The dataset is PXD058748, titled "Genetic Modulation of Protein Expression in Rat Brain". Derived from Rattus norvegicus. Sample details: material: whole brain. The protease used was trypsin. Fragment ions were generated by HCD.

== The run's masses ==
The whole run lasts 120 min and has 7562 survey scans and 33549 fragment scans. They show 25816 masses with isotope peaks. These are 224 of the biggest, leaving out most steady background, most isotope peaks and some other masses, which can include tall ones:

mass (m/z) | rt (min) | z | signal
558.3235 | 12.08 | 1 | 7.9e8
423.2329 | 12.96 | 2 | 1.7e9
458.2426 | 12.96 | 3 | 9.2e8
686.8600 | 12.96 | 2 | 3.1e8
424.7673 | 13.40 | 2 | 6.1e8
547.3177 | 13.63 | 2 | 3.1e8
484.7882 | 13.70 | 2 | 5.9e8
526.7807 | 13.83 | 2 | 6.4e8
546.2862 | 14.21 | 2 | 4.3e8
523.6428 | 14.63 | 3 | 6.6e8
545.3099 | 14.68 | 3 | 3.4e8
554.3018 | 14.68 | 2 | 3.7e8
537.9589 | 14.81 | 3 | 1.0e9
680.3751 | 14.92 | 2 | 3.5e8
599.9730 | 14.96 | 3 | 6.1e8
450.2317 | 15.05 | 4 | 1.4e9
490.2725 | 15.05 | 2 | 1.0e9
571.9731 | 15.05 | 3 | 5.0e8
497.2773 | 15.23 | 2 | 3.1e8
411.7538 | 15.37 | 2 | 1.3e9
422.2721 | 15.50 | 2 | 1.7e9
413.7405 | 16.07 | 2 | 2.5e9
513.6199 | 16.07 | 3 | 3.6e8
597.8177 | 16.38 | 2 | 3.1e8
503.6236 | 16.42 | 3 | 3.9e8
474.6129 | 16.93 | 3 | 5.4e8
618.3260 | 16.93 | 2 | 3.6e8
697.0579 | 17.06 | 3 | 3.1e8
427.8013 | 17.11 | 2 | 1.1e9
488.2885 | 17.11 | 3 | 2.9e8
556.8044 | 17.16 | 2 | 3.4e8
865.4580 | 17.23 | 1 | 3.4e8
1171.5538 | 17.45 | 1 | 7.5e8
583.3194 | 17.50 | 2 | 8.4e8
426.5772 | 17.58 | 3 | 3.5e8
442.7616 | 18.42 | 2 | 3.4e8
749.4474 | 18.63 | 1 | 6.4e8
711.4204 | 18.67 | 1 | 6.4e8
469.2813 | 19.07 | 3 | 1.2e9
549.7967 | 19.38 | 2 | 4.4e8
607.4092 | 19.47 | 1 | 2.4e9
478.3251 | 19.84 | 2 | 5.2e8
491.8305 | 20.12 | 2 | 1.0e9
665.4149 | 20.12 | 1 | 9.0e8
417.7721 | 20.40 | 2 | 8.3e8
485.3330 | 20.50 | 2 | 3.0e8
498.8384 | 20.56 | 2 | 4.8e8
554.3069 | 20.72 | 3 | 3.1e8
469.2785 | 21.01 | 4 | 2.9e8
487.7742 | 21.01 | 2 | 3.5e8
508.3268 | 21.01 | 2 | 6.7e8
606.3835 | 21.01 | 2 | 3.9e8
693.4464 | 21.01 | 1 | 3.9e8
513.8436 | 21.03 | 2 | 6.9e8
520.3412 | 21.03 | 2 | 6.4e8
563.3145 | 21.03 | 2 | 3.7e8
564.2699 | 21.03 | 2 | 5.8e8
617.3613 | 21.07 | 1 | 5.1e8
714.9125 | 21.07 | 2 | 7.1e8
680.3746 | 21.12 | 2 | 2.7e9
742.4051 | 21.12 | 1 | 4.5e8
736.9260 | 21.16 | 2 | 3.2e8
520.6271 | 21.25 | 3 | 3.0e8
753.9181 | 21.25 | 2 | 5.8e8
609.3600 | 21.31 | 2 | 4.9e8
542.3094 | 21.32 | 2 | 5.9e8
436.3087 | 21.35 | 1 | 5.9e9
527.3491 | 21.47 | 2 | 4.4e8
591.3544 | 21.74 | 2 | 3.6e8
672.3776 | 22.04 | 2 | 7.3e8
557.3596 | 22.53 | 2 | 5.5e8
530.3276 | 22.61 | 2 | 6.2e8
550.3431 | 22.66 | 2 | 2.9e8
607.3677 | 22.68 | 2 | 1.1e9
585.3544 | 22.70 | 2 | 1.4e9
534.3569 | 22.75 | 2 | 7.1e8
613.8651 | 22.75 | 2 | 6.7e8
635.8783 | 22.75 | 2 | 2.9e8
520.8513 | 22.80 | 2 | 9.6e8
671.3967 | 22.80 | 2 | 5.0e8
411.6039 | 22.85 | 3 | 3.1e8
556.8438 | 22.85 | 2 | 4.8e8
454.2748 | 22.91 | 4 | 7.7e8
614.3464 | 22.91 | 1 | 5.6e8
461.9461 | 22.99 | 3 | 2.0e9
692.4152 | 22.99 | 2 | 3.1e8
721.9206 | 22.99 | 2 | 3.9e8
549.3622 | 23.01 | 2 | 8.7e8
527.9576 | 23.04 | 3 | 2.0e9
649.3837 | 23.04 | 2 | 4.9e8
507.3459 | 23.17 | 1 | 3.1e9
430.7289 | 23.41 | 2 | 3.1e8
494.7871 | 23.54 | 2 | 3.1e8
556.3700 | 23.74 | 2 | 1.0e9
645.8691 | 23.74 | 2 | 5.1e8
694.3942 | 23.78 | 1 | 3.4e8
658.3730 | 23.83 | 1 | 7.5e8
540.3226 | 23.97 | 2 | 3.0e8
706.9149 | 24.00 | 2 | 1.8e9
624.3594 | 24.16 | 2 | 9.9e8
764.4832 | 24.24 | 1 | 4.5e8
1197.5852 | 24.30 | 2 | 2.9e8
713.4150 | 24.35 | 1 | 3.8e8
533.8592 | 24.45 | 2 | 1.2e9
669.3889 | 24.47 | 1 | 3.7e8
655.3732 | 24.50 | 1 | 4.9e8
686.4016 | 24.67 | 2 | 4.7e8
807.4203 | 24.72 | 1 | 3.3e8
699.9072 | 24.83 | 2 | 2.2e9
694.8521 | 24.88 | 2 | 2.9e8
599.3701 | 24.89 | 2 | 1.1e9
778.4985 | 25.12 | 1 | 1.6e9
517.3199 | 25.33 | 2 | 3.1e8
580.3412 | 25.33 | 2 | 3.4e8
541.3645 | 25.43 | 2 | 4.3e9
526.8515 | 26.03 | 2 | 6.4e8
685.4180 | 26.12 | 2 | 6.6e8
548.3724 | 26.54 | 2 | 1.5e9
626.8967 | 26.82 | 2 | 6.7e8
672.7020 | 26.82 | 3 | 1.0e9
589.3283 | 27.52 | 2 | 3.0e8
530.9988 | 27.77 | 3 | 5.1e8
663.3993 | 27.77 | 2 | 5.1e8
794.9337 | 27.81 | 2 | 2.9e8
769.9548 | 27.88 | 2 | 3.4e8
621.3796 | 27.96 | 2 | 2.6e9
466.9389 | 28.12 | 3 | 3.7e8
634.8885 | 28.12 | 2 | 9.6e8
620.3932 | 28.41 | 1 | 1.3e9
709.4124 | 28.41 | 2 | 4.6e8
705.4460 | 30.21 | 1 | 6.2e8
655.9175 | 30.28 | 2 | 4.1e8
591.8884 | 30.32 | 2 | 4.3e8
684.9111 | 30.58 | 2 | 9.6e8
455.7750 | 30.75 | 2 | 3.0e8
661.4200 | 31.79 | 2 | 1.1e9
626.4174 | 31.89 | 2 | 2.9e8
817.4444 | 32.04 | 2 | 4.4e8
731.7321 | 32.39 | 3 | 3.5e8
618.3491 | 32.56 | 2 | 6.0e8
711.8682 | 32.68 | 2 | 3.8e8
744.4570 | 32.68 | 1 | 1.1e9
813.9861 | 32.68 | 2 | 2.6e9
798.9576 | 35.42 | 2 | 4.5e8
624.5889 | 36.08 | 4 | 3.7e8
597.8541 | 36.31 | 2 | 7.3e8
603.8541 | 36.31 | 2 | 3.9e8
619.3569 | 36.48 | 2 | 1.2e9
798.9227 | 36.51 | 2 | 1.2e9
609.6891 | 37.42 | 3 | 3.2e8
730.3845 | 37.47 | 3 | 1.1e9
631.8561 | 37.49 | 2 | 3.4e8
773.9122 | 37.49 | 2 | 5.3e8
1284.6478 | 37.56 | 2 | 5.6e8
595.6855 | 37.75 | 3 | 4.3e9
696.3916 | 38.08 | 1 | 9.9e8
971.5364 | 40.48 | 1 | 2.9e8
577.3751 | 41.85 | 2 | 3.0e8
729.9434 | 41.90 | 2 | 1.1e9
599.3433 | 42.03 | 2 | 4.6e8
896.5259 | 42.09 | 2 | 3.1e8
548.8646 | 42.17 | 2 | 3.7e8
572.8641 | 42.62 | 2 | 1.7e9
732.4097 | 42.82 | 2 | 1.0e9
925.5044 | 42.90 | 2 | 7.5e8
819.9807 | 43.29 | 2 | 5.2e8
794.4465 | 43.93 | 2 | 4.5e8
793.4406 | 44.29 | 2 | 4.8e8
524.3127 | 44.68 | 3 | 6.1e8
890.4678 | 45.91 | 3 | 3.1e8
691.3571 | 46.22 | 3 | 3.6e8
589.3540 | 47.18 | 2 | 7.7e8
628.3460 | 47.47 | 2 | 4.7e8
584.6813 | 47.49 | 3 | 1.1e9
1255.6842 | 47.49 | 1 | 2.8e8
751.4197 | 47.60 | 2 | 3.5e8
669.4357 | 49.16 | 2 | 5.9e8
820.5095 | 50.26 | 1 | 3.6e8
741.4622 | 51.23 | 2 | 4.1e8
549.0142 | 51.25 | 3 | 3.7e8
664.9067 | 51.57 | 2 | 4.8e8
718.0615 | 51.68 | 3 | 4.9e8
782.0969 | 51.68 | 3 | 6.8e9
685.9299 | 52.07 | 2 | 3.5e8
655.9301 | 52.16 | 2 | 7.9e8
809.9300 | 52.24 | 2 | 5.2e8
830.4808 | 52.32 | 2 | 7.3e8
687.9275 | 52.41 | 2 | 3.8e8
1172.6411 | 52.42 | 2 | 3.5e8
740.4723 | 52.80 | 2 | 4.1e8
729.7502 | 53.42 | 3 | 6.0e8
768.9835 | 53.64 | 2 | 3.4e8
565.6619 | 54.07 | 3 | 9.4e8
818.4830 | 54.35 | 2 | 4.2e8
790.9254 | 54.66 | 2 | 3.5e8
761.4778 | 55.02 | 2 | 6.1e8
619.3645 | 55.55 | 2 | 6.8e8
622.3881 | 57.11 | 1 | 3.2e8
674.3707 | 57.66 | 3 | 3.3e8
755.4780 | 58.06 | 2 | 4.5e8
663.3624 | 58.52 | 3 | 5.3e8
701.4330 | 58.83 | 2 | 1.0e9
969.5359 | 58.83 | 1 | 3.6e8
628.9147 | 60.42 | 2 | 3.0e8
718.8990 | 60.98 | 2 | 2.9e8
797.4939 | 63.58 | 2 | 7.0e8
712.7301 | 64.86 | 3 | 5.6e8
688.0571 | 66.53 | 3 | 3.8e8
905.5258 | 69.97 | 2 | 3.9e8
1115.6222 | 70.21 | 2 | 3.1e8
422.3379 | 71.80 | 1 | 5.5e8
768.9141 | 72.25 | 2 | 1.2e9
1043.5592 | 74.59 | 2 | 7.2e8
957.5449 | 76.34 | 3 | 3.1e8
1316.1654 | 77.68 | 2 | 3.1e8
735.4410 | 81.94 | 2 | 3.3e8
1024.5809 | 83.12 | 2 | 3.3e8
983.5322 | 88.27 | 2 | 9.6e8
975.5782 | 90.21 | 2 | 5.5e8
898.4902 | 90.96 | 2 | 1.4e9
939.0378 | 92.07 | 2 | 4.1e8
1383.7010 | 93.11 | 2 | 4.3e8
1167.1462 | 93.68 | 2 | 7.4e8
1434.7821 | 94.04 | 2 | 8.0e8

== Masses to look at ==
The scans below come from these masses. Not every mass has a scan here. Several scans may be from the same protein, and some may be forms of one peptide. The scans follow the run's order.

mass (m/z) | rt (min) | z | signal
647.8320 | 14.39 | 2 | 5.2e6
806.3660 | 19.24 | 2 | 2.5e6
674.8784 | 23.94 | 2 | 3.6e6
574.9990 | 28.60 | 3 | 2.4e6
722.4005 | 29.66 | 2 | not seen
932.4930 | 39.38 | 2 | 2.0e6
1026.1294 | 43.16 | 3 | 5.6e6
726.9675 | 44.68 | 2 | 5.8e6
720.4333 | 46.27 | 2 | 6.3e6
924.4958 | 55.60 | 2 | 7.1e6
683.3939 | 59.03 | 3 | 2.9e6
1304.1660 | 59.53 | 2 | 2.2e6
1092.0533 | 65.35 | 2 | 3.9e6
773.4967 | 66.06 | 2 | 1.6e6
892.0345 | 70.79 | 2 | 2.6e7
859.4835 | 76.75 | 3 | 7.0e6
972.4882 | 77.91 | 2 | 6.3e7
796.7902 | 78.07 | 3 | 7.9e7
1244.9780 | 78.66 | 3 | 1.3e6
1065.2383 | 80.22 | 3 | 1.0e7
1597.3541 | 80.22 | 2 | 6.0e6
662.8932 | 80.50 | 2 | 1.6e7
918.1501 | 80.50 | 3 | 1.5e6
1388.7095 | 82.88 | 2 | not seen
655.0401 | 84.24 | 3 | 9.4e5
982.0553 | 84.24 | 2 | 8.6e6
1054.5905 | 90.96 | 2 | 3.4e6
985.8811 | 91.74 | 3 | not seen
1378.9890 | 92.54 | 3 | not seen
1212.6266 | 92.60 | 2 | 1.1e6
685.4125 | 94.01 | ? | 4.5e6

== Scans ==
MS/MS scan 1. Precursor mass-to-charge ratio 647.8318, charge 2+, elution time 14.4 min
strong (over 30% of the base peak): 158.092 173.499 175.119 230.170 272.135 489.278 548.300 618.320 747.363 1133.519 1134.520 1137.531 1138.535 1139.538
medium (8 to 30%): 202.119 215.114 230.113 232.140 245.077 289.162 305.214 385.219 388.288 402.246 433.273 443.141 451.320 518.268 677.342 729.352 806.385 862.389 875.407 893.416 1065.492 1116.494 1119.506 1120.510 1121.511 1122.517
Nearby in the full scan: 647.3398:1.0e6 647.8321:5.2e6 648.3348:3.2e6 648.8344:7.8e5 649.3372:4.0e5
Matched peaks: 175.119 y1; 232.140 y2; 289.162 y3; 402.246 y4; 489.278 y5; 618.320 y6; 747.363 y7; 862.389 y8; 433.273 b1; 548.300 b2; 677.342 b3; 806.385 b4; 893.416 b5; 158.092 y1-17; 215.114 y2-17; 272.135 y3-17; 385.219 y4-17; 729.352 y7-18; 875.407 b5-18; 245.077 int. DE; 305.214 intact tag
Top hit: (+304.21)-QDEESLGGR, 99%
Protein: BRCA1 interacting helicase 1 (Ints2, A0A096MJ28)

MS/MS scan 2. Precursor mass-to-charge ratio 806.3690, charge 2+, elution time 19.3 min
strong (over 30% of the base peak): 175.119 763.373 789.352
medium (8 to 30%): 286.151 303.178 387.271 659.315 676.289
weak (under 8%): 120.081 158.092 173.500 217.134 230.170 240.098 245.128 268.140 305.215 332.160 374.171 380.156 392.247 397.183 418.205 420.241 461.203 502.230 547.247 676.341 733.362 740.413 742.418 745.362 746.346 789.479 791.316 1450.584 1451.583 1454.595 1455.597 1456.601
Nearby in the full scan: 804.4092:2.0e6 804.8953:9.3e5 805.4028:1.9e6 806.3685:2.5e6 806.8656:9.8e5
Matched peaks: 175.119 y1; 418.205 y3; 547.247 y4; 676.289 y5; 791.316 y6; 392.247 b1; 158.092 y1-17; 305.215 intact tag
Top hit: (+304.21)-SNWEDEEQDR, 85%
Protein: DnaJ homolog subfamily B member 6 (Dnajb6, Q6AYU3)

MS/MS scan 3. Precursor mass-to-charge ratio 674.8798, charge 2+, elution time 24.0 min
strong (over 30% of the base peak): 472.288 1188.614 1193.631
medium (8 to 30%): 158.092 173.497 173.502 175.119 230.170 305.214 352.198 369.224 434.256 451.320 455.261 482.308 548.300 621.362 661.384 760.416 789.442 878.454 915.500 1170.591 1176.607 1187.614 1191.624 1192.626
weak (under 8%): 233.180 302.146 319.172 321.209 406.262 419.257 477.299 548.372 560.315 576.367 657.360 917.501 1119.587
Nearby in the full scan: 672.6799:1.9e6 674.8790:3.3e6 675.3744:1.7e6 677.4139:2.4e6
Matched peaks: 175.119 y1; 319.172 y3; 560.315 y5; 915.500 y8; 434.256 b1; 548.300 b2; 661.384 b3; 789.442 b4; 917.501 b5; 158.092 y1-17; 302.146 y3-17; 406.262 a1; 305.214 intact tag
Top hit: (+304.21)-ENLQQISGR, 99%
Protein: Dystrophin (Dmd, P11530)

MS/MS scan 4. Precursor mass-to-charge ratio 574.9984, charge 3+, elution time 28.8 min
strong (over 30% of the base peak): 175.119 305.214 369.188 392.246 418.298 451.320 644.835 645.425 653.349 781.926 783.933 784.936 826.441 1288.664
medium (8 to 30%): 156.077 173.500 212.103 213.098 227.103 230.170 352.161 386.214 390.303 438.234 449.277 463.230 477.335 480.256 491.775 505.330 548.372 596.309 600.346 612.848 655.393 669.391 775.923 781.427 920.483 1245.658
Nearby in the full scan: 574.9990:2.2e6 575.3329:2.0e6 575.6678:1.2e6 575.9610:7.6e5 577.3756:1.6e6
Matched peaks: 175.119 y1; 386.214 y3; 600.346 y5; 826.441 y7; 491.775 y8^2+; 653.349 y11^2+; 418.298 b1; 449.277 b5^2+; 612.848 b8^2+; 669.391 b9^2+; 369.188 y3-17; 596.309 y10-17^2+; 1288.664 y11-17; 644.835 y11-17^2+; 390.303 a1; 212.103 int. PN; 227.103 int. PE; 480.256 int. PPER; 305.214 intact tag
Top hit: (+304.21)-IPPERPETLPNR, 99%
Protein: SH3 domain-containing kinase-binding protein 1 (Sh3kbp1, Q925Q9)

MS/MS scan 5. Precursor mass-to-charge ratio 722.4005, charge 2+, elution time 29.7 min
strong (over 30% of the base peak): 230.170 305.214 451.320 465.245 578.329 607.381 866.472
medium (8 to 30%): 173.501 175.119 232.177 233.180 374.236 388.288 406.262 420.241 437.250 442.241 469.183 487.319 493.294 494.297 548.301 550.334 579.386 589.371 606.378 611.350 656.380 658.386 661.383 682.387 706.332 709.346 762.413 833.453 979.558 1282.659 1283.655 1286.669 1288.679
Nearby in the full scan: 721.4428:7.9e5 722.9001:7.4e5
Matched peaks: 451.320 y1; 611.350 y2; 682.387 y3; 866.472 y5; 979.558 y6; 465.245 b1; 578.329 b2; 762.413 b4; 833.453 b5; 437.250 a1; 550.334 a2; 305.214 intact tag
Top hit: (+304.21)-C(+57.02)LPSAC(+57.02)K(+304.21), 98%
Protein: von Willebrand factor (Vwf, F1M957)

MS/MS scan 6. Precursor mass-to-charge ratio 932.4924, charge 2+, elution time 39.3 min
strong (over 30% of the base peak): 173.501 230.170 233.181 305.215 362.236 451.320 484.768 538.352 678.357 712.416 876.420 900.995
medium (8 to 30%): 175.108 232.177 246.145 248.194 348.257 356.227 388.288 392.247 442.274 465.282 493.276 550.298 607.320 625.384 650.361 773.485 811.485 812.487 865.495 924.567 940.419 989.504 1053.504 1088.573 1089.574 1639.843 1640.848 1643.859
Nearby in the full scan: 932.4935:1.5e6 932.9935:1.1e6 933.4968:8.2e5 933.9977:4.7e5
Matched peaks: 451.320 y1; 538.352 y2; 625.384 y3; 712.416 y4; 811.485 y5; 924.567 y6; 362.236 b1; 493.276 b2; 550.298 b3; 607.320 b4; 678.357 b5; 940.419 b7; 1053.504 b8; 876.420 b7-64; 989.504 b8-64; 1088.573 b9-64; 465.282 a2; 650.361 a5; 305.215 intact tag; 1089.574 b9-64 isotope
Top hit: (+304.21)-GMGGAM(+15.99)DLVSSSK(+304.21), 99%
Protein: Succinyl-CoA:3-ketoacid coenzyme A transferase 1, mitochondrial (Oxct1, B2GV06)

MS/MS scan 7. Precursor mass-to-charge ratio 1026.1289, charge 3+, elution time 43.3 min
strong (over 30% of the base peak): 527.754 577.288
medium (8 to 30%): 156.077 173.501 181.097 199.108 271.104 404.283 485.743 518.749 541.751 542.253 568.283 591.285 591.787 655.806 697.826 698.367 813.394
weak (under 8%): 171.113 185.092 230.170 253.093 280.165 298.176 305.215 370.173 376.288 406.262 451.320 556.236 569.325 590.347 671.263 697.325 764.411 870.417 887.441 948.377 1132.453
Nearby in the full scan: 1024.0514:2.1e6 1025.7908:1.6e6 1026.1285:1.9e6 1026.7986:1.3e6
Matched peaks: 156.077 y1; 271.104 y2; 370.173 y3; 556.236 y5; 671.263 y6; 1132.453 y10; 406.262 b1; 569.325 b2; 698.367 b3; 813.394 b4; 870.417 b5; 253.093 y2-18; 280.165 int. PTV-18; 298.176 int. PTV; 305.215 intact tag
Top hit: (+304.21)-TYEDGM(+15.99)EVETTPTVAGQFEDADVDH, 90%
Protein: Methylosome subunit pICln (Clns1a, Q04753)

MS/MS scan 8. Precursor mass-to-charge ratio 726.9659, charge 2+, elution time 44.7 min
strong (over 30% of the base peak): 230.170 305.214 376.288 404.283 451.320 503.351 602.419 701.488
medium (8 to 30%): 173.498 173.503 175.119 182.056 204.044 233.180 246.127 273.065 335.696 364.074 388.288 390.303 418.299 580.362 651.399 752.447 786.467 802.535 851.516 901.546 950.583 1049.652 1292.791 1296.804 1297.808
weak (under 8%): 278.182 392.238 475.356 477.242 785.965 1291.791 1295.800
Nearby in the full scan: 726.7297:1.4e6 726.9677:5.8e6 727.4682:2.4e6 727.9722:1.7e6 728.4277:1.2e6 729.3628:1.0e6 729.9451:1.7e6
Matched peaks: 451.320 y1; 580.362 y2; 651.399 y3; 752.447 y4; 851.516 y5; 950.583 y6; 1049.652 y7; 404.283 b1; 503.351 b2; 602.419 b3; 701.488 b4; 802.535 b5; 376.288 a1; 475.356 a2; 305.214 intact tag
Top hit: (+304.21)-VVVVTAEK(+304.21), 99%
Protein: Serine/threonine-protein phosphatase CPPED1 (Cpped1, Q66H71)

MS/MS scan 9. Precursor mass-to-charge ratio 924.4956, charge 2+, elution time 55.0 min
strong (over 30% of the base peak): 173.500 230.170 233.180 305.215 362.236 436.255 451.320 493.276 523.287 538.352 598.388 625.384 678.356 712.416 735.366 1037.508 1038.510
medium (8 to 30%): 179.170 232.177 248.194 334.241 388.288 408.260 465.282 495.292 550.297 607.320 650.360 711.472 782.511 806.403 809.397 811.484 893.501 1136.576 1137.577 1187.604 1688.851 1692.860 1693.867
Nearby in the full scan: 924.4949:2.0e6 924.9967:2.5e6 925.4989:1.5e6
Against scan 6, the neutral mass is about 15.99 Da lighter. Recurring here: that scan's b3, b4, b5, y1, y2, y3, y4 and y5. Shifted by that mass: that scan's b8 to 1037.508.
Matched peaks: 451.320 y1; 538.352 y2; 625.384 y3; 712.416 y4; 811.484 y5; 362.236 b1; 493.276 b2; 550.297 b3; 607.320 b4; 678.356 b5; 809.397 b6; 1037.508 b8; 1136.576 b9; 735.366 y12-17^2+; 334.241 a1; 465.282 a2; 650.360 a5; 305.215 intact tag; 1038.510 b8 isotope
Top hit: (+304.21)-GMGGAMDLVSSSK(+304.21), 99%
Protein: Succinyl-CoA:3-ketoacid coenzyme A transferase 1, mitochondrial (Oxct1, B2GV06)

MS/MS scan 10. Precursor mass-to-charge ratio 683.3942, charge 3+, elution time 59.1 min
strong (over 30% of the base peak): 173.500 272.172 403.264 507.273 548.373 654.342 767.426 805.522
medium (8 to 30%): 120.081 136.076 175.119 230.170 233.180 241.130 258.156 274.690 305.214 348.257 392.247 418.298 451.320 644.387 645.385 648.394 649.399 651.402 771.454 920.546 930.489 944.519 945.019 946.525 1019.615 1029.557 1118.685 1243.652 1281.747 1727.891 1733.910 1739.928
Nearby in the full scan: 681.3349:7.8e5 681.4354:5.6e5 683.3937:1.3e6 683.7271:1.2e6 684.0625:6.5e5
Matched peaks: 451.320 y1; 548.373 y2; 274.690 y2^2+; 805.522 y4; 403.264 y4^2+; 920.546 y5; 1019.615 y6; 1118.685 y7; 1281.747 y8; 771.454 y10^2+; 392.247 b1; 507.273 b2; 654.342 b3; 767.426 b4; 930.489 b5; 1029.557 b6; 1243.652 b8; 258.156 int. TR; 120.081 imm F; 136.076 imm Y; 305.214 intact tag
Top hit: (+304.21)-SDFIYVVDTRPK(+304.21), 99%
Protein: Myotubularin related protein 7 (Mtmr7, A0A8I6GGY0)

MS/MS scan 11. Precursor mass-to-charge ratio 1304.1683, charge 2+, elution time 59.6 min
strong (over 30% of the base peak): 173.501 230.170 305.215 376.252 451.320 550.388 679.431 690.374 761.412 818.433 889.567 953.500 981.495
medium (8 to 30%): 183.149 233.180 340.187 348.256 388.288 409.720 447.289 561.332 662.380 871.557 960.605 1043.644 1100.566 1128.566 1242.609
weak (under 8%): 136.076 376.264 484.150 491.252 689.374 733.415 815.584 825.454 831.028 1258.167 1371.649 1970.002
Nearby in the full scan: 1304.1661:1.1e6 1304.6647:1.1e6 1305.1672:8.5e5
Matched peaks: 451.320 y1; 550.388 y2; 679.431 y3; 889.567 y5; 960.605 y6; 376.252 b1; 447.289 b2; 561.332 b3; 690.374 b4; 761.412 b5; 818.433 b6; 981.495 b7; 1128.566 b8; 1242.609 b9; 1371.649 b10; 871.557 y5-18; 1043.644 y7-64; 348.256 a1; 662.380 a4; 733.415 a5; 953.500 a7; 1100.566 a8; 340.187 int. PIE; 136.076 imm Y; 305.215 intact tag
Top hit: (+304.21)-AANEAGYFNEEM(+15.99)APIEVK(+304.21), 99%
Protein: 3-ketoacyl-CoA thiolase, mitochondrial (Acaa2, P13437)

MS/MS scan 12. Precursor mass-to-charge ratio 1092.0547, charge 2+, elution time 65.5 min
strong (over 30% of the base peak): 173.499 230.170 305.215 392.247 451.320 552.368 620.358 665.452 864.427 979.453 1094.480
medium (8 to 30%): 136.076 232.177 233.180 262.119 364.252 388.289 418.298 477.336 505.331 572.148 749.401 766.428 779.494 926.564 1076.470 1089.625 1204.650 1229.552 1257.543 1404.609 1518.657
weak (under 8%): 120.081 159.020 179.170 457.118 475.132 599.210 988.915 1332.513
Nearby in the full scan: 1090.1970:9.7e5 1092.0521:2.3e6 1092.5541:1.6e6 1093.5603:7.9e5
Matched peaks: 451.320 y1; 552.368 y2; 665.452 y3; 779.494 y4; 926.564 y5; 1089.625 y6; 1204.650 y7; 392.247 b1; 505.331 b2; 620.358 b3; 749.401 b4; 864.427 b5; 979.453 b6; 1094.480 b7; 1257.543 b8; 1404.609 b9; 1518.657 b10; 1076.470 b7-18; 364.252 a1; 477.336 a2; 1229.552 a8; 262.119 int. FN; 475.132 int. DEDD; 120.081 imm F; 136.076 imm Y; 305.215 intact tag
Top hit: (+304.21)-SIDEDDDYFNLTK(+304.21), 99%
Protein: Serine/threonine-protein phosphatase CPPED1 (Cpped1, Q66H71)

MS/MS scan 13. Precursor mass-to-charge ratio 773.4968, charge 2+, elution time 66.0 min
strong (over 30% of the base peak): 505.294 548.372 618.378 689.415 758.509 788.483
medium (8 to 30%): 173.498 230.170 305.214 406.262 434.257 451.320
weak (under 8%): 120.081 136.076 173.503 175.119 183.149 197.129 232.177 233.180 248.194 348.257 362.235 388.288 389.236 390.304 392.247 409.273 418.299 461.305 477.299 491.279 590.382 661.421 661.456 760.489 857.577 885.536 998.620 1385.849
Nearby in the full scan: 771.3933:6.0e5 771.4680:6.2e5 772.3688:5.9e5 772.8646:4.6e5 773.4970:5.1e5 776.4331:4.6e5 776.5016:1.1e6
Matched peaks: 451.320 y1; 548.372 y2; 661.456 y3; 758.509 y4; 857.577 y5; 434.257 b1; 505.294 b2; 618.378 b3; 689.415 b4; 788.483 b5; 885.536 b6; 998.620 b7; 406.262 a1; 477.299 a2; 590.382 a3; 661.421 a4; 760.489 a5; 197.129 int. VP; 305.214 intact tag
Top hit: (+304.21)-EALAVPLPK(+304.21), 99%
Protein: UPF0415 protein C7orf25 homolog (Q5M888)

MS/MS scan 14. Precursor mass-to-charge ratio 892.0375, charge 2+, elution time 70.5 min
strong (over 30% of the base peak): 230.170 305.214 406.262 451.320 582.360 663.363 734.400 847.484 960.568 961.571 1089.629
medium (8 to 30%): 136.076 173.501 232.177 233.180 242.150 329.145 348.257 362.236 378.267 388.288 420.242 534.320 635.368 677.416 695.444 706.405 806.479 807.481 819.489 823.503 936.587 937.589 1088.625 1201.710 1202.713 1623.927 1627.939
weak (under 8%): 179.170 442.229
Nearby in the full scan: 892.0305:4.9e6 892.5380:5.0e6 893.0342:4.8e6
Matched peaks: 451.320 y1; 582.360 y2; 695.444 y3; 823.503 y4; 936.587 y5; 406.262 b1; 534.320 b2; 663.363 b3; 734.400 b4; 847.484 b5; 960.568 b6; 1088.625 b7; 1201.710 b8; 806.479 y4-17; 378.267 a1; 635.368 a3; 706.405 a4; 819.489 a5; 242.150 int. IQ; 329.145 int. QEA; 442.229 int. QEAI; 305.214 intact tag; 807.481 y4-17 isotope; 961.571 b6 isotope; 1202.713 b8 isotope
Top hit: (+304.21)-TQEAIIQIMK(+304.21), 99%
Protein: Cullin-5 (Cul5, Q9JJ31)

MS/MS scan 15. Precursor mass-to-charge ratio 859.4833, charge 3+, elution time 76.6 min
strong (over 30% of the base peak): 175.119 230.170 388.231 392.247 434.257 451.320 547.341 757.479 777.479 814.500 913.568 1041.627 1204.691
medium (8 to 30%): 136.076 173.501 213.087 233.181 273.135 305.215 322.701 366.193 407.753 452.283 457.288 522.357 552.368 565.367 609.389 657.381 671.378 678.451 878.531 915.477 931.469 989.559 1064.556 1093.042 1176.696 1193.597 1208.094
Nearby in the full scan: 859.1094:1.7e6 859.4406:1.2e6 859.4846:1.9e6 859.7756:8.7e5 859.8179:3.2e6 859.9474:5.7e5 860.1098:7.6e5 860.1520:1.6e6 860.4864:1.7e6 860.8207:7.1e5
Matched peaks: 451.320 y1; 552.368 y2; 609.389 y3; 777.479 y5; 989.559 y7; 434.257 b1; 547.341 b2; 757.479 b4; 814.500 b5; 913.568 b6; 1041.627 b7; 1204.691 b8; 671.378 b9^2+; 1176.696 a8; 213.087 int. PD; 136.076 imm Y; 305.215 intact tag
Top hit: (+304.21)-ELPLGVQYHVFPDPAGTK(+304.21), 99%
Protein: Putative GDP-L-fucose pyrophosphorylase (Fpgt, Q712G8)

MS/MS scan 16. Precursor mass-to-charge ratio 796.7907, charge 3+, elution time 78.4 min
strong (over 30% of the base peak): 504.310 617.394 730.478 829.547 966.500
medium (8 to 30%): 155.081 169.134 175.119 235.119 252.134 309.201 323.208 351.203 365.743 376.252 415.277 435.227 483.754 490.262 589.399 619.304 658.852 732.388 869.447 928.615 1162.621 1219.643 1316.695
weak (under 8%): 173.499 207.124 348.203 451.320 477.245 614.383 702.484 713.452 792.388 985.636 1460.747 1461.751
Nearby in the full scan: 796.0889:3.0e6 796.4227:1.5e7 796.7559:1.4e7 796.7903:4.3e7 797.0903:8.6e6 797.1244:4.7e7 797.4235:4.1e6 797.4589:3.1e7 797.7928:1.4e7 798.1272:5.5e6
Matched peaks: 175.119 y1; 490.262 y4; 619.304 y5; 732.388 y6; 869.447 y7; 435.227 y7^2+; 966.500 y8; 483.754 y8^2+; 1162.621 y10; 1219.643 y11; 1316.695 y12; 658.852 y12^2+; 1460.747 y14; 376.252 b1; 504.310 b2; 617.394 b3; 730.478 b4; 829.547 b5; 928.615 b6; 985.636 b7; 713.452 b4-17; 589.399 a3; 702.484 a4; 155.081 int. PG; 207.124 int. PH-28; 235.119 int. PH; 252.134 int. PGP; 348.203 int. PHL; 351.203 int. PGPV; 477.245 int. PHLE; 1461.751 y14 isotope
Top hit: (+304.21)-AQLLVVGSPGPVPHLELSDR, 99%
Protein: Neural cell adhesion molecule L1 (L1cam, Q05695)

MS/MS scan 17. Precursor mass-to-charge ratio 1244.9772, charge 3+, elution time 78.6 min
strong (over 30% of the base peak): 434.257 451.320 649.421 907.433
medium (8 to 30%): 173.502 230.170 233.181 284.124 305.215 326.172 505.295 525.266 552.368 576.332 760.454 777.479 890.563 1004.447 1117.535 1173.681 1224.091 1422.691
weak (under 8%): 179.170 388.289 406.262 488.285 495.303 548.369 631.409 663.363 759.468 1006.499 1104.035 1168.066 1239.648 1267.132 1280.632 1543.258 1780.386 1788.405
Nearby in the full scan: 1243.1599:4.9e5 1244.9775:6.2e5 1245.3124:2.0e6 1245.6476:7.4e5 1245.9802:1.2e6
Matched peaks: 451.320 y1; 552.368 y2; 649.421 y3; 777.479 y4; 890.563 y5; 1173.681 y8; 434.257 b1; 505.295 b2; 576.332 b3; 663.363 b4; 907.433 b6; 1006.499 b7; 1004.447 b16^2+; 1117.535 b18^2+; 1224.091 b20^2+; 1280.632 b21^2+; 631.409 y3-18; 759.468 y4-18; 760.454 y4-17; 406.262 a1; 284.124 int. PGE; 326.172 int. PDL; 525.266 int. PGELQ; 305.215 intact tag
Top hit: (+304.21)-EAASEDVC(+57.02)SAEEGRPDLLVNLPGELQPTK(+304.21), 99%
Protein: Ribosomal protein S6 kinase delta-1 (Rps6kc1, A0A0G2KB60)

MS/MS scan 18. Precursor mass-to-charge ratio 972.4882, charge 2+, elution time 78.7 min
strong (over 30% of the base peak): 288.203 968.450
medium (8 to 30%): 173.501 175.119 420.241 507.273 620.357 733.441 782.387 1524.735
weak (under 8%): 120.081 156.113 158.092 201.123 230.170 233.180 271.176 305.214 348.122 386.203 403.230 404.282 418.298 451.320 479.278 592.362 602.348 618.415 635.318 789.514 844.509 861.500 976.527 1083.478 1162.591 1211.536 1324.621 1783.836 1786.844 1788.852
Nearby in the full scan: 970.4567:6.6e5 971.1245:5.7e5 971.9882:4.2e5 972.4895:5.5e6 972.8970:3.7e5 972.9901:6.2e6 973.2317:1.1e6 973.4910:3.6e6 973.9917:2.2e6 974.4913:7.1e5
Matched peaks: 175.119 y1; 288.203 y2; 403.230 y3; 635.318 y5; 782.387 y6; 968.450 y8; 1083.478 y9; 1211.536 y10; 1324.621 y11; 1524.735 y13; 420.241 b1; 507.273 b2; 620.357 b3; 733.441 b4; 861.500 b5; 976.527 b6; 1162.591 b8; 158.092 y1-17; 271.176 y2-17; 386.203 y3-17; 602.348 b3-18; 479.278 a2; 592.362 a3; 201.123 int. SL; 348.122 int. TMD; 120.081 imm F; 305.214 intact tag
Top hit: (+304.21)-DSLLQDGEFTMDLR, 99%
Protein: Profilin-1 (Pfn1, P62963)

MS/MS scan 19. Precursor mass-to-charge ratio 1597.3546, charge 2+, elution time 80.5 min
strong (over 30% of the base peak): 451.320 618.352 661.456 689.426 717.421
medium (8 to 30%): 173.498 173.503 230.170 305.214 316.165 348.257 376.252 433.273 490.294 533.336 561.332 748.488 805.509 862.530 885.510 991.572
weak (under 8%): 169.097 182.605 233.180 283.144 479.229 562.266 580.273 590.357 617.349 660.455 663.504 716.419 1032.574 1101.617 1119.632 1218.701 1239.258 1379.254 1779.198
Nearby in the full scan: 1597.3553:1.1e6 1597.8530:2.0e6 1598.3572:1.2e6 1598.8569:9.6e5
Matched peaks: 451.320 y1; 661.456 y3; 748.488 y4; 805.509 y5; 862.530 y6; 991.572 y7; 1119.632 y8; 1218.701 y9; 376.252 b1; 433.273 b2; 490.294 b3; 561.332 b4; 618.352 b5; 717.421 b6; 885.510 b8; 1032.574 b9; 1101.617 y8-18; 348.257 a1; 533.336 a4; 590.357 a5; 689.426 a6; 169.097 int. PA; 316.165 int. PAF; 479.229 int. PAFY; 580.273 int. PAFYT; 305.214 intact tag
Top hit: (+304.21)-AGGAGVPAFYTSTGYGTLVQEGGSPIK(+304.21), 99%
Protein: Succinyl-CoA:3-ketoacid coenzyme A transferase 1, mitochondrial (Oxct1, B2GV06)

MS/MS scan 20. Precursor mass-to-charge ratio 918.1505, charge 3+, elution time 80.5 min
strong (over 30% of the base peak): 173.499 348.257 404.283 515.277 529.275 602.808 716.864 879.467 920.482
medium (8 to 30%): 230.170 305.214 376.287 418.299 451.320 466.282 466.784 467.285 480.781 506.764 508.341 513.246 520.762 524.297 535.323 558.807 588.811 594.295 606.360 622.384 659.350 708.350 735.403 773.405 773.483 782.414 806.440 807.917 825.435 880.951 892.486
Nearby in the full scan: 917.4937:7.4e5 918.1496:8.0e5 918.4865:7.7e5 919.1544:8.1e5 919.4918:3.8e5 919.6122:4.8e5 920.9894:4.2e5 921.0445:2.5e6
Matched peaks: 451.320 y1; 508.341 y2; 622.384 y3; 782.414 y4; 879.467 y5; 404.283 b1; 535.323 b2; 606.360 b3; 735.403 b4; 806.440 b5; 920.482 b6; 529.275 b7^2+; 602.808 b8^2+; 659.350 b9^2+; 716.864 b10^2+; 773.405 b11^2+; 880.951 b13^2+; 520.762 b7-17^2+; 594.295 b8-17^2+; 708.350 b10-17^2+; 807.917 b12-18^2+; 376.287 a1; 892.486 a6; 513.246 int. HFID; 305.214 intact tag
Top hit: (+304.21)-VMAEANHFIDLSQIPC(+57.02)NGK(+304.21), 99%
Protein: UDP-N-acetylglucosamine--peptide N-acetylglucosaminyltransferase 110 kDa subunit (Ogt, P56558)

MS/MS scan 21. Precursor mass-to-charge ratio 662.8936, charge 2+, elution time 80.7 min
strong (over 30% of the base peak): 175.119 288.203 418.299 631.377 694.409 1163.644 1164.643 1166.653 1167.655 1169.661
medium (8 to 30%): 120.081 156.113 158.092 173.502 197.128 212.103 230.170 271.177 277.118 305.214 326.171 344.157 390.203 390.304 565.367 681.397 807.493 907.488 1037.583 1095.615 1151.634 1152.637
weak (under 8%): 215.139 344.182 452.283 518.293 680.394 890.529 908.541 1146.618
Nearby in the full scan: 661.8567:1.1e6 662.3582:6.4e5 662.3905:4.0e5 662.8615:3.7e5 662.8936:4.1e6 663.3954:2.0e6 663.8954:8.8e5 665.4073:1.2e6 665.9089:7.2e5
Matched peaks: 175.119 y1; 288.203 y2; 518.293 y4; 631.377 y5; 907.488 y7; 418.299 b1; 565.367 b2; 694.409 b3; 807.493 b4; 908.541 b5; 1037.583 b6; 158.092 y1-17; 271.177 y2-17; 890.529 b5-18; 390.304 a1; 197.128 int. LT-18; 215.139 int. LT; 277.118 int. FE; 326.171 int. ELT-18; 344.182 int. ELT; 390.203 int. FEL; 120.081 imm F; 305.214 intact tag
Top hit: (+304.21)-IFELTELR, 99%
Protein: Homer protein homolog 1 (Homer1, Q9Z214)

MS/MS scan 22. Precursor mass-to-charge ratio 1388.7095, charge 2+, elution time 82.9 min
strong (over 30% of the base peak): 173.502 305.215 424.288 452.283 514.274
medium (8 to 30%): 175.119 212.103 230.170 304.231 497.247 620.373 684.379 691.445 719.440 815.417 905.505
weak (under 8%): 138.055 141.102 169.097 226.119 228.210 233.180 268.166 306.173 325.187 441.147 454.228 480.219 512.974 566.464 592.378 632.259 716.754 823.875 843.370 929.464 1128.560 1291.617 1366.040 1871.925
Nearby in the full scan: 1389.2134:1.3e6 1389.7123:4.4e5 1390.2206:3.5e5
Matched peaks: 175.119 y1; 514.274 y4; 684.379 y6; 815.417 y7; 929.464 y8; 1128.560 y10; 1291.617 y11; 1871.925 y16; 452.283 b1; 620.373 b3; 719.440 b4; 905.505 b6; 497.247 y4-17; 424.288 a1; 592.378 a3; 691.445 a4; 141.102 int. PA-28; 169.097 int. PA; 212.103 int. PN; 226.119 int. PQ; 268.166 int. PAV; 325.187 int. PNI; 454.228 int. EPNI; 305.215 intact tag
Top hit: (+304.21)-FPAVGEPNIQQYAQNMGLPQNR, 99%
Protein: UDP-N-acetylglucosamine--peptide N-acetylglucosaminyltransferase 110 kDa subunit (Ogt, P56558)

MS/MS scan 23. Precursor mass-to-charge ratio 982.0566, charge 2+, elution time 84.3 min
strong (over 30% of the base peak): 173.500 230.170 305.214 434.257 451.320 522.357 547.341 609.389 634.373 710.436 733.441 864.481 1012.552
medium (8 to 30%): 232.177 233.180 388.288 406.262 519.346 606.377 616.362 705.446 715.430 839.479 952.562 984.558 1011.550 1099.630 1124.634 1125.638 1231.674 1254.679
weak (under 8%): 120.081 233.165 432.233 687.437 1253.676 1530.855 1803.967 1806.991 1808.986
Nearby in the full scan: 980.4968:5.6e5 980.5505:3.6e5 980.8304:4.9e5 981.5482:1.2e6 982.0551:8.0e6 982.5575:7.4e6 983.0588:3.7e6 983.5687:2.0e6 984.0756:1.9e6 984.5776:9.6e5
Matched peaks: 451.320 y1; 522.357 y2; 609.389 y3; 710.436 y4; 839.479 y5; 952.562 y6; 1099.630 y7; 434.257 b1; 547.341 b2; 634.373 b3; 733.441 b4; 864.481 b5; 1011.550 b6; 1124.634 b7; 1253.676 b8; 616.362 b3-18; 715.430 b4-18; 406.262 a1; 519.346 a2; 606.377 a3; 705.446 a4; 120.081 imm F; 305.214 intact tag; 1125.638 b7 isotope
Top hit: (+304.21)-ELSVMFIETSAK(+304.21), 99%
Protein: a variant or close relative of Ras-related protein Rab-1A (Rab1A, Q6NYB7)

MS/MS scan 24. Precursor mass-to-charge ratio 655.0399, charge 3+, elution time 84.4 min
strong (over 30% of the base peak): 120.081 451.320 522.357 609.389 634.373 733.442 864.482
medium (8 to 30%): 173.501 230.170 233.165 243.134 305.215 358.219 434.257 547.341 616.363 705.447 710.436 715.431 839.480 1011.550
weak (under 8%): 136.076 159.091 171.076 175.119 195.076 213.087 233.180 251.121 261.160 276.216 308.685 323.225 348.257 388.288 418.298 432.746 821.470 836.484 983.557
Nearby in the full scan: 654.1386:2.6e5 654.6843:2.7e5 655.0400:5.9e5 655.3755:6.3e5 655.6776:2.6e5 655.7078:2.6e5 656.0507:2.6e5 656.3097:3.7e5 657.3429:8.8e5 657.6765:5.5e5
The same neutral mass as scan 23, at another charge and at about the same time. Recurring here: that scan's b4, b5, b6, y1, y2, y3, y4 and y5.
Matched peaks: 451.320 y1; 522.357 y2; 609.389 y3; 710.436 y4; 839.480 y5; 434.257 b1; 547.341 b2; 634.373 b3; 733.442 b4; 864.482 b5; 1011.550 b6; 821.470 y5-18; 616.363 b3-18; 715.431 b4-18; 705.447 a4; 836.484 a5; 983.557 a6; 233.165 int. FI-28; 243.134 int. IE; 261.160 int. FI; 120.081 imm F; 305.215 intact tag
Top hit: (+304.21)-ELSVMFIETSAK(+304.21), 99%
Protein: a variant or close relative of Ras-related protein Rab-1A (Rab1A, Q6NYB7)

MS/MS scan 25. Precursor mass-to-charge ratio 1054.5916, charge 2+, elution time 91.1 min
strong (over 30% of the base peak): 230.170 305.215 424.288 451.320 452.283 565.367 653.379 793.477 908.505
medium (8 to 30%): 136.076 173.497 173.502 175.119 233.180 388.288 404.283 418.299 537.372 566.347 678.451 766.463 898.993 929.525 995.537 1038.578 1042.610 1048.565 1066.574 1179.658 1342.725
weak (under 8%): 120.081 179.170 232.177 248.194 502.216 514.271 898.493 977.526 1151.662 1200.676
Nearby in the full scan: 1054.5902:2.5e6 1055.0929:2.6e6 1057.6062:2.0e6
Matched peaks: 451.320 y1; 566.347 y2; 653.379 y3; 766.463 y4; 929.525 y5; 1042.610 y6; 1200.676 y8; 452.283 b1; 565.367 b2; 678.451 b3; 793.477 b4; 908.505 b5; 995.537 b6; 1066.574 b7; 1179.658 b8; 1342.725 b9; 977.526 b6-18; 1048.565 b7-18; 424.288 a1; 537.372 a2; 1038.578 a7; 1151.662 a8; 120.081 imm F; 136.076 imm Y; 305.215 intact tag
Top hit: (+304.21)-FILDDSALYLSDK(+304.21), 99%
Protein: Autophagy related 2A (Atg2a, A0A8I6A310)

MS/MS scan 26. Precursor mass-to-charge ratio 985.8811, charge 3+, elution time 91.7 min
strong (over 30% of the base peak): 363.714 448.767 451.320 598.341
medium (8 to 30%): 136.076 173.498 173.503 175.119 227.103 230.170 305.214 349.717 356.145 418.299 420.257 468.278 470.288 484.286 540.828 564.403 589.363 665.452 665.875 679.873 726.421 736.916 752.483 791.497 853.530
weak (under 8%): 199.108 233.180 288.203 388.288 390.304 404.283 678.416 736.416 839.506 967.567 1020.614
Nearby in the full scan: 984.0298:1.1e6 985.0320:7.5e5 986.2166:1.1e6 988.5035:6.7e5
Matched peaks: 451.320 y1; 564.403 y2; 665.452 y3; 752.483 y4; 853.530 y5; 404.283 b1; 589.363 b3; 726.421 b4; 363.714 b4^2+; 839.506 b5; 420.257 b5^2+; 448.767 b6^2+; 967.567 b7; 484.286 b7^2+; 540.828 b8^2+; 598.341 b9^2+; 679.873 b10^2+; 736.416 b11^2+; 199.108 int. PE-28; 227.103 int. PE; 356.145 int. PEE; 136.076 imm Y; 305.214 intact tag; 736.916 b11^2+ isotope
Top hit: (+304.21)-VGQHLGALDYLLPEEYTSTLK(+304.21), 99%
Protein: AarF domain-containing protein kinase 1 (Adck1, A0A8I5Y874)

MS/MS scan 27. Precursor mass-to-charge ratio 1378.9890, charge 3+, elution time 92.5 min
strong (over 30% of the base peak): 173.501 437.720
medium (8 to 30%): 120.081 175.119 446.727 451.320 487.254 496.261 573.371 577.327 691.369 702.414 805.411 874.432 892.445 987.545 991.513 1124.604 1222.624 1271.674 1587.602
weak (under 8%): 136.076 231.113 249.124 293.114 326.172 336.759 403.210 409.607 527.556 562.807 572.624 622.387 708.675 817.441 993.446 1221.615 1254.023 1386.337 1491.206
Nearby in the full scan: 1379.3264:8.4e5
Matched peaks: 175.119 y1; 573.371 y5; 702.414 y6; 817.441 y7; 987.545 y9; 1124.604 y10; 562.807 y10^2+; 1271.674 y11; 577.327 b3; 691.369 b4; 805.411 b5; 892.445 b6; 991.513 b7; 874.432 b6-18; 1221.615 b9-18; 231.113 int. FT-18; 249.124 int. FT; 293.114 int. YE; 120.081 imm F; 136.076 imm Y; 1222.624 b9-18 isotope
Top hit: (+304.21)-SGQNNSVFTLYELTSGEDTEEEEFHGLDEATLLR, 90%
Protein: Vacuolar protein-sorting-associated protein 25 (Vps25, P0C0A1)

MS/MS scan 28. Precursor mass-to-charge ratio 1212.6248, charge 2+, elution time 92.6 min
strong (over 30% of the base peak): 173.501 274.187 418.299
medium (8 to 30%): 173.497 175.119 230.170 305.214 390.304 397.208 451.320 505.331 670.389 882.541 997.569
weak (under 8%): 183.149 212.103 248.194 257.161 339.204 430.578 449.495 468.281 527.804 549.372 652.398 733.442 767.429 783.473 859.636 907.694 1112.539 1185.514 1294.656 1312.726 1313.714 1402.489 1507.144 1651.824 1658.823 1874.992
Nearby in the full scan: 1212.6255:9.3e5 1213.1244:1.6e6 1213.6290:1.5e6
Matched peaks: 175.119 y1; 274.187 y2; 670.389 y6; 783.473 y7; 882.541 y8; 997.569 y9; 418.299 b1; 505.331 b2; 652.398 b3; 767.429 b4; 1112.539 b7; 257.161 y2-17; 1294.656 b9-18; 390.304 a1; 397.208 int. PLAD; 305.214 intact tag
Top hit: (+304.21)-ISFDTEDLSDDVIPLADVR, 99%
Protein: Low-density lipoprotein receptor-related protein 4 (Lrp4, Q9QYP1)

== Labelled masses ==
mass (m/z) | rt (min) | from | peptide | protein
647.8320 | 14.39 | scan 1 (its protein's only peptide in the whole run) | (+304.21)-QDEESLGGR | Ints2 (rests on one peptide)
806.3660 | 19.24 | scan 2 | (+304.21)-SNWEDEEQDR | Dnajb6
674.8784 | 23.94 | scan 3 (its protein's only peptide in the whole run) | (+304.21)-ENLQQISGR | Dmd (rests on one peptide)
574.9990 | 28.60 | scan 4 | (+304.21)-IPPERPETLPNR | Sh3kbp1
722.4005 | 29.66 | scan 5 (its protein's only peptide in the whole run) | (+304.21)-C(+57.02)LPSAC(+57.02)K(+304.21) | Vwf (rests on one peptide)
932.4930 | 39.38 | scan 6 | (+304.21)-GMGGAM(+15.99)DLVSSSK(+304.21) | Oxct1
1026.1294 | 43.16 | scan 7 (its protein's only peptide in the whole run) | (+304.21)-TYEDGM(+15.99)EVETTPTVAGQFEDADVDH | Clns1a (rests on one peptide)
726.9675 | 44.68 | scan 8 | (+304.21)-VVVVTAEK(+304.21) | Cpped1
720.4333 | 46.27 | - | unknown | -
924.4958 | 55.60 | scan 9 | (+304.21)-GMGGAMDLVSSSK(+304.21) | Oxct1
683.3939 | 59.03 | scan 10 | (+304.21)-SDFIYVVDTRPK(+304.21) | Mtmr7
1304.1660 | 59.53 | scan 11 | (+304.21)-AANEAGYFNEEM(+15.99)APIEVK(+304.21) | Acaa2
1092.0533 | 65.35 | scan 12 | (+304.21)-SIDEDDDYFNLTK(+304.21) | Cpped1
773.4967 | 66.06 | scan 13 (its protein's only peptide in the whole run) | (+304.21)-EALAVPLPK(+304.21) | UPF0415 protein C7orf25 homolog (Q5M888) (rests on one peptide)
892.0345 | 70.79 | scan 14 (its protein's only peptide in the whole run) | (+304.21)-TQEAIIQIMK(+304.21) | Cul5 (rests on one peptide)
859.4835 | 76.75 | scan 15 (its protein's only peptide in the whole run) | (+304.21)-ELPLGVQYHVFPDPAGTK(+304.21) | Fpgt (rests on one peptide)
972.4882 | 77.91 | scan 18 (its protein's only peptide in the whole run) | (+304.21)-DSLLQDGEFTMDLR | Pfn1 (rests on one peptide)
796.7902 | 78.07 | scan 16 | (+304.21)-AQLLVVGSPGPVPHLELSDR | L1cam
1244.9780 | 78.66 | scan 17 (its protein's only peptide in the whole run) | (+304.21)-EAASEDVC(+57.02)SAEEGRPDLLVNLPGELQPTK(+304.21) | Rps6kc1 (rests on one peptide)
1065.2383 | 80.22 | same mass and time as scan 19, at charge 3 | (+304.21)-AGGAGVPAFYTSTGYGTLVQEGGSPIK(+304.21) | Oxct1
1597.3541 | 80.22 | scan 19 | (+304.21)-AGGAGVPAFYTSTGYGTLVQEGGSPIK(+304.21) | Oxct1
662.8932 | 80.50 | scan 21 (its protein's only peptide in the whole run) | (+304.21)-IFELTELR | Homer1 (rests on one peptide)
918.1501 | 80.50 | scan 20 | (+304.21)-VMAEANHFIDLSQIPC(+57.02)NGK(+304.21) | Ogt
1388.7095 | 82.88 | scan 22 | (+304.21)-FPAVGEPNIQQYAQNMGLPQNR | Ogt
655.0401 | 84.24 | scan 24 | (+304.21)-ELSVMFIETSAK(+304.21) | a variant or close relative of Rab1A
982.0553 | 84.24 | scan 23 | (+304.21)-ELSVMFIETSAK(+304.21) | a variant or close relative of Rab1A
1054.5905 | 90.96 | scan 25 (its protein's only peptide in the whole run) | (+304.21)-FILDDSALYLSDK(+304.21) | Atg2a (rests on one peptide)
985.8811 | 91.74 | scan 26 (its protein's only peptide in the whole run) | (+304.21)-VGQHLGALDYLLPEEYTSTLK(+304.21) | Adck1 (rests on one peptide)
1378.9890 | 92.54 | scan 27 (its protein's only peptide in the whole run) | (+304.21)-SGQNNSVFTLYELTSGEDTEEEEFHGLDEATLLR | Vps25 (rests on one peptide)
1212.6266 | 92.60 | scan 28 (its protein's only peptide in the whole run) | (+304.21)-ISFDTEDLSDDVIPLADVR | Lrp4 (rests on one peptide)
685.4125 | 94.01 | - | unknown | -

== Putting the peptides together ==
- Scans 6, 9 and 19: 2 peptides of Succinyl-CoA:3-ketoacid coenzyme A transferase 1, mitochondrial (Oxct1, B2GV06). These scans cover residues 147-173 and 422-434 of its 520 residues.
- Scans 8 and 12: 2 peptides of Serine/threonine-protein phosphatase CPPED1 (Cpped1, Q66H71). These scans cover residues 212-224 and 279-286 of its 312 residues.
- Scans 20 and 22: 2 peptides of UDP-N-acetylglucosamine--peptide N-acetylglucosaminyltransferase 110 kDa subunit (Ogt, P56558). These scans cover residues 595-613 and 868-889 of its 1036 residues.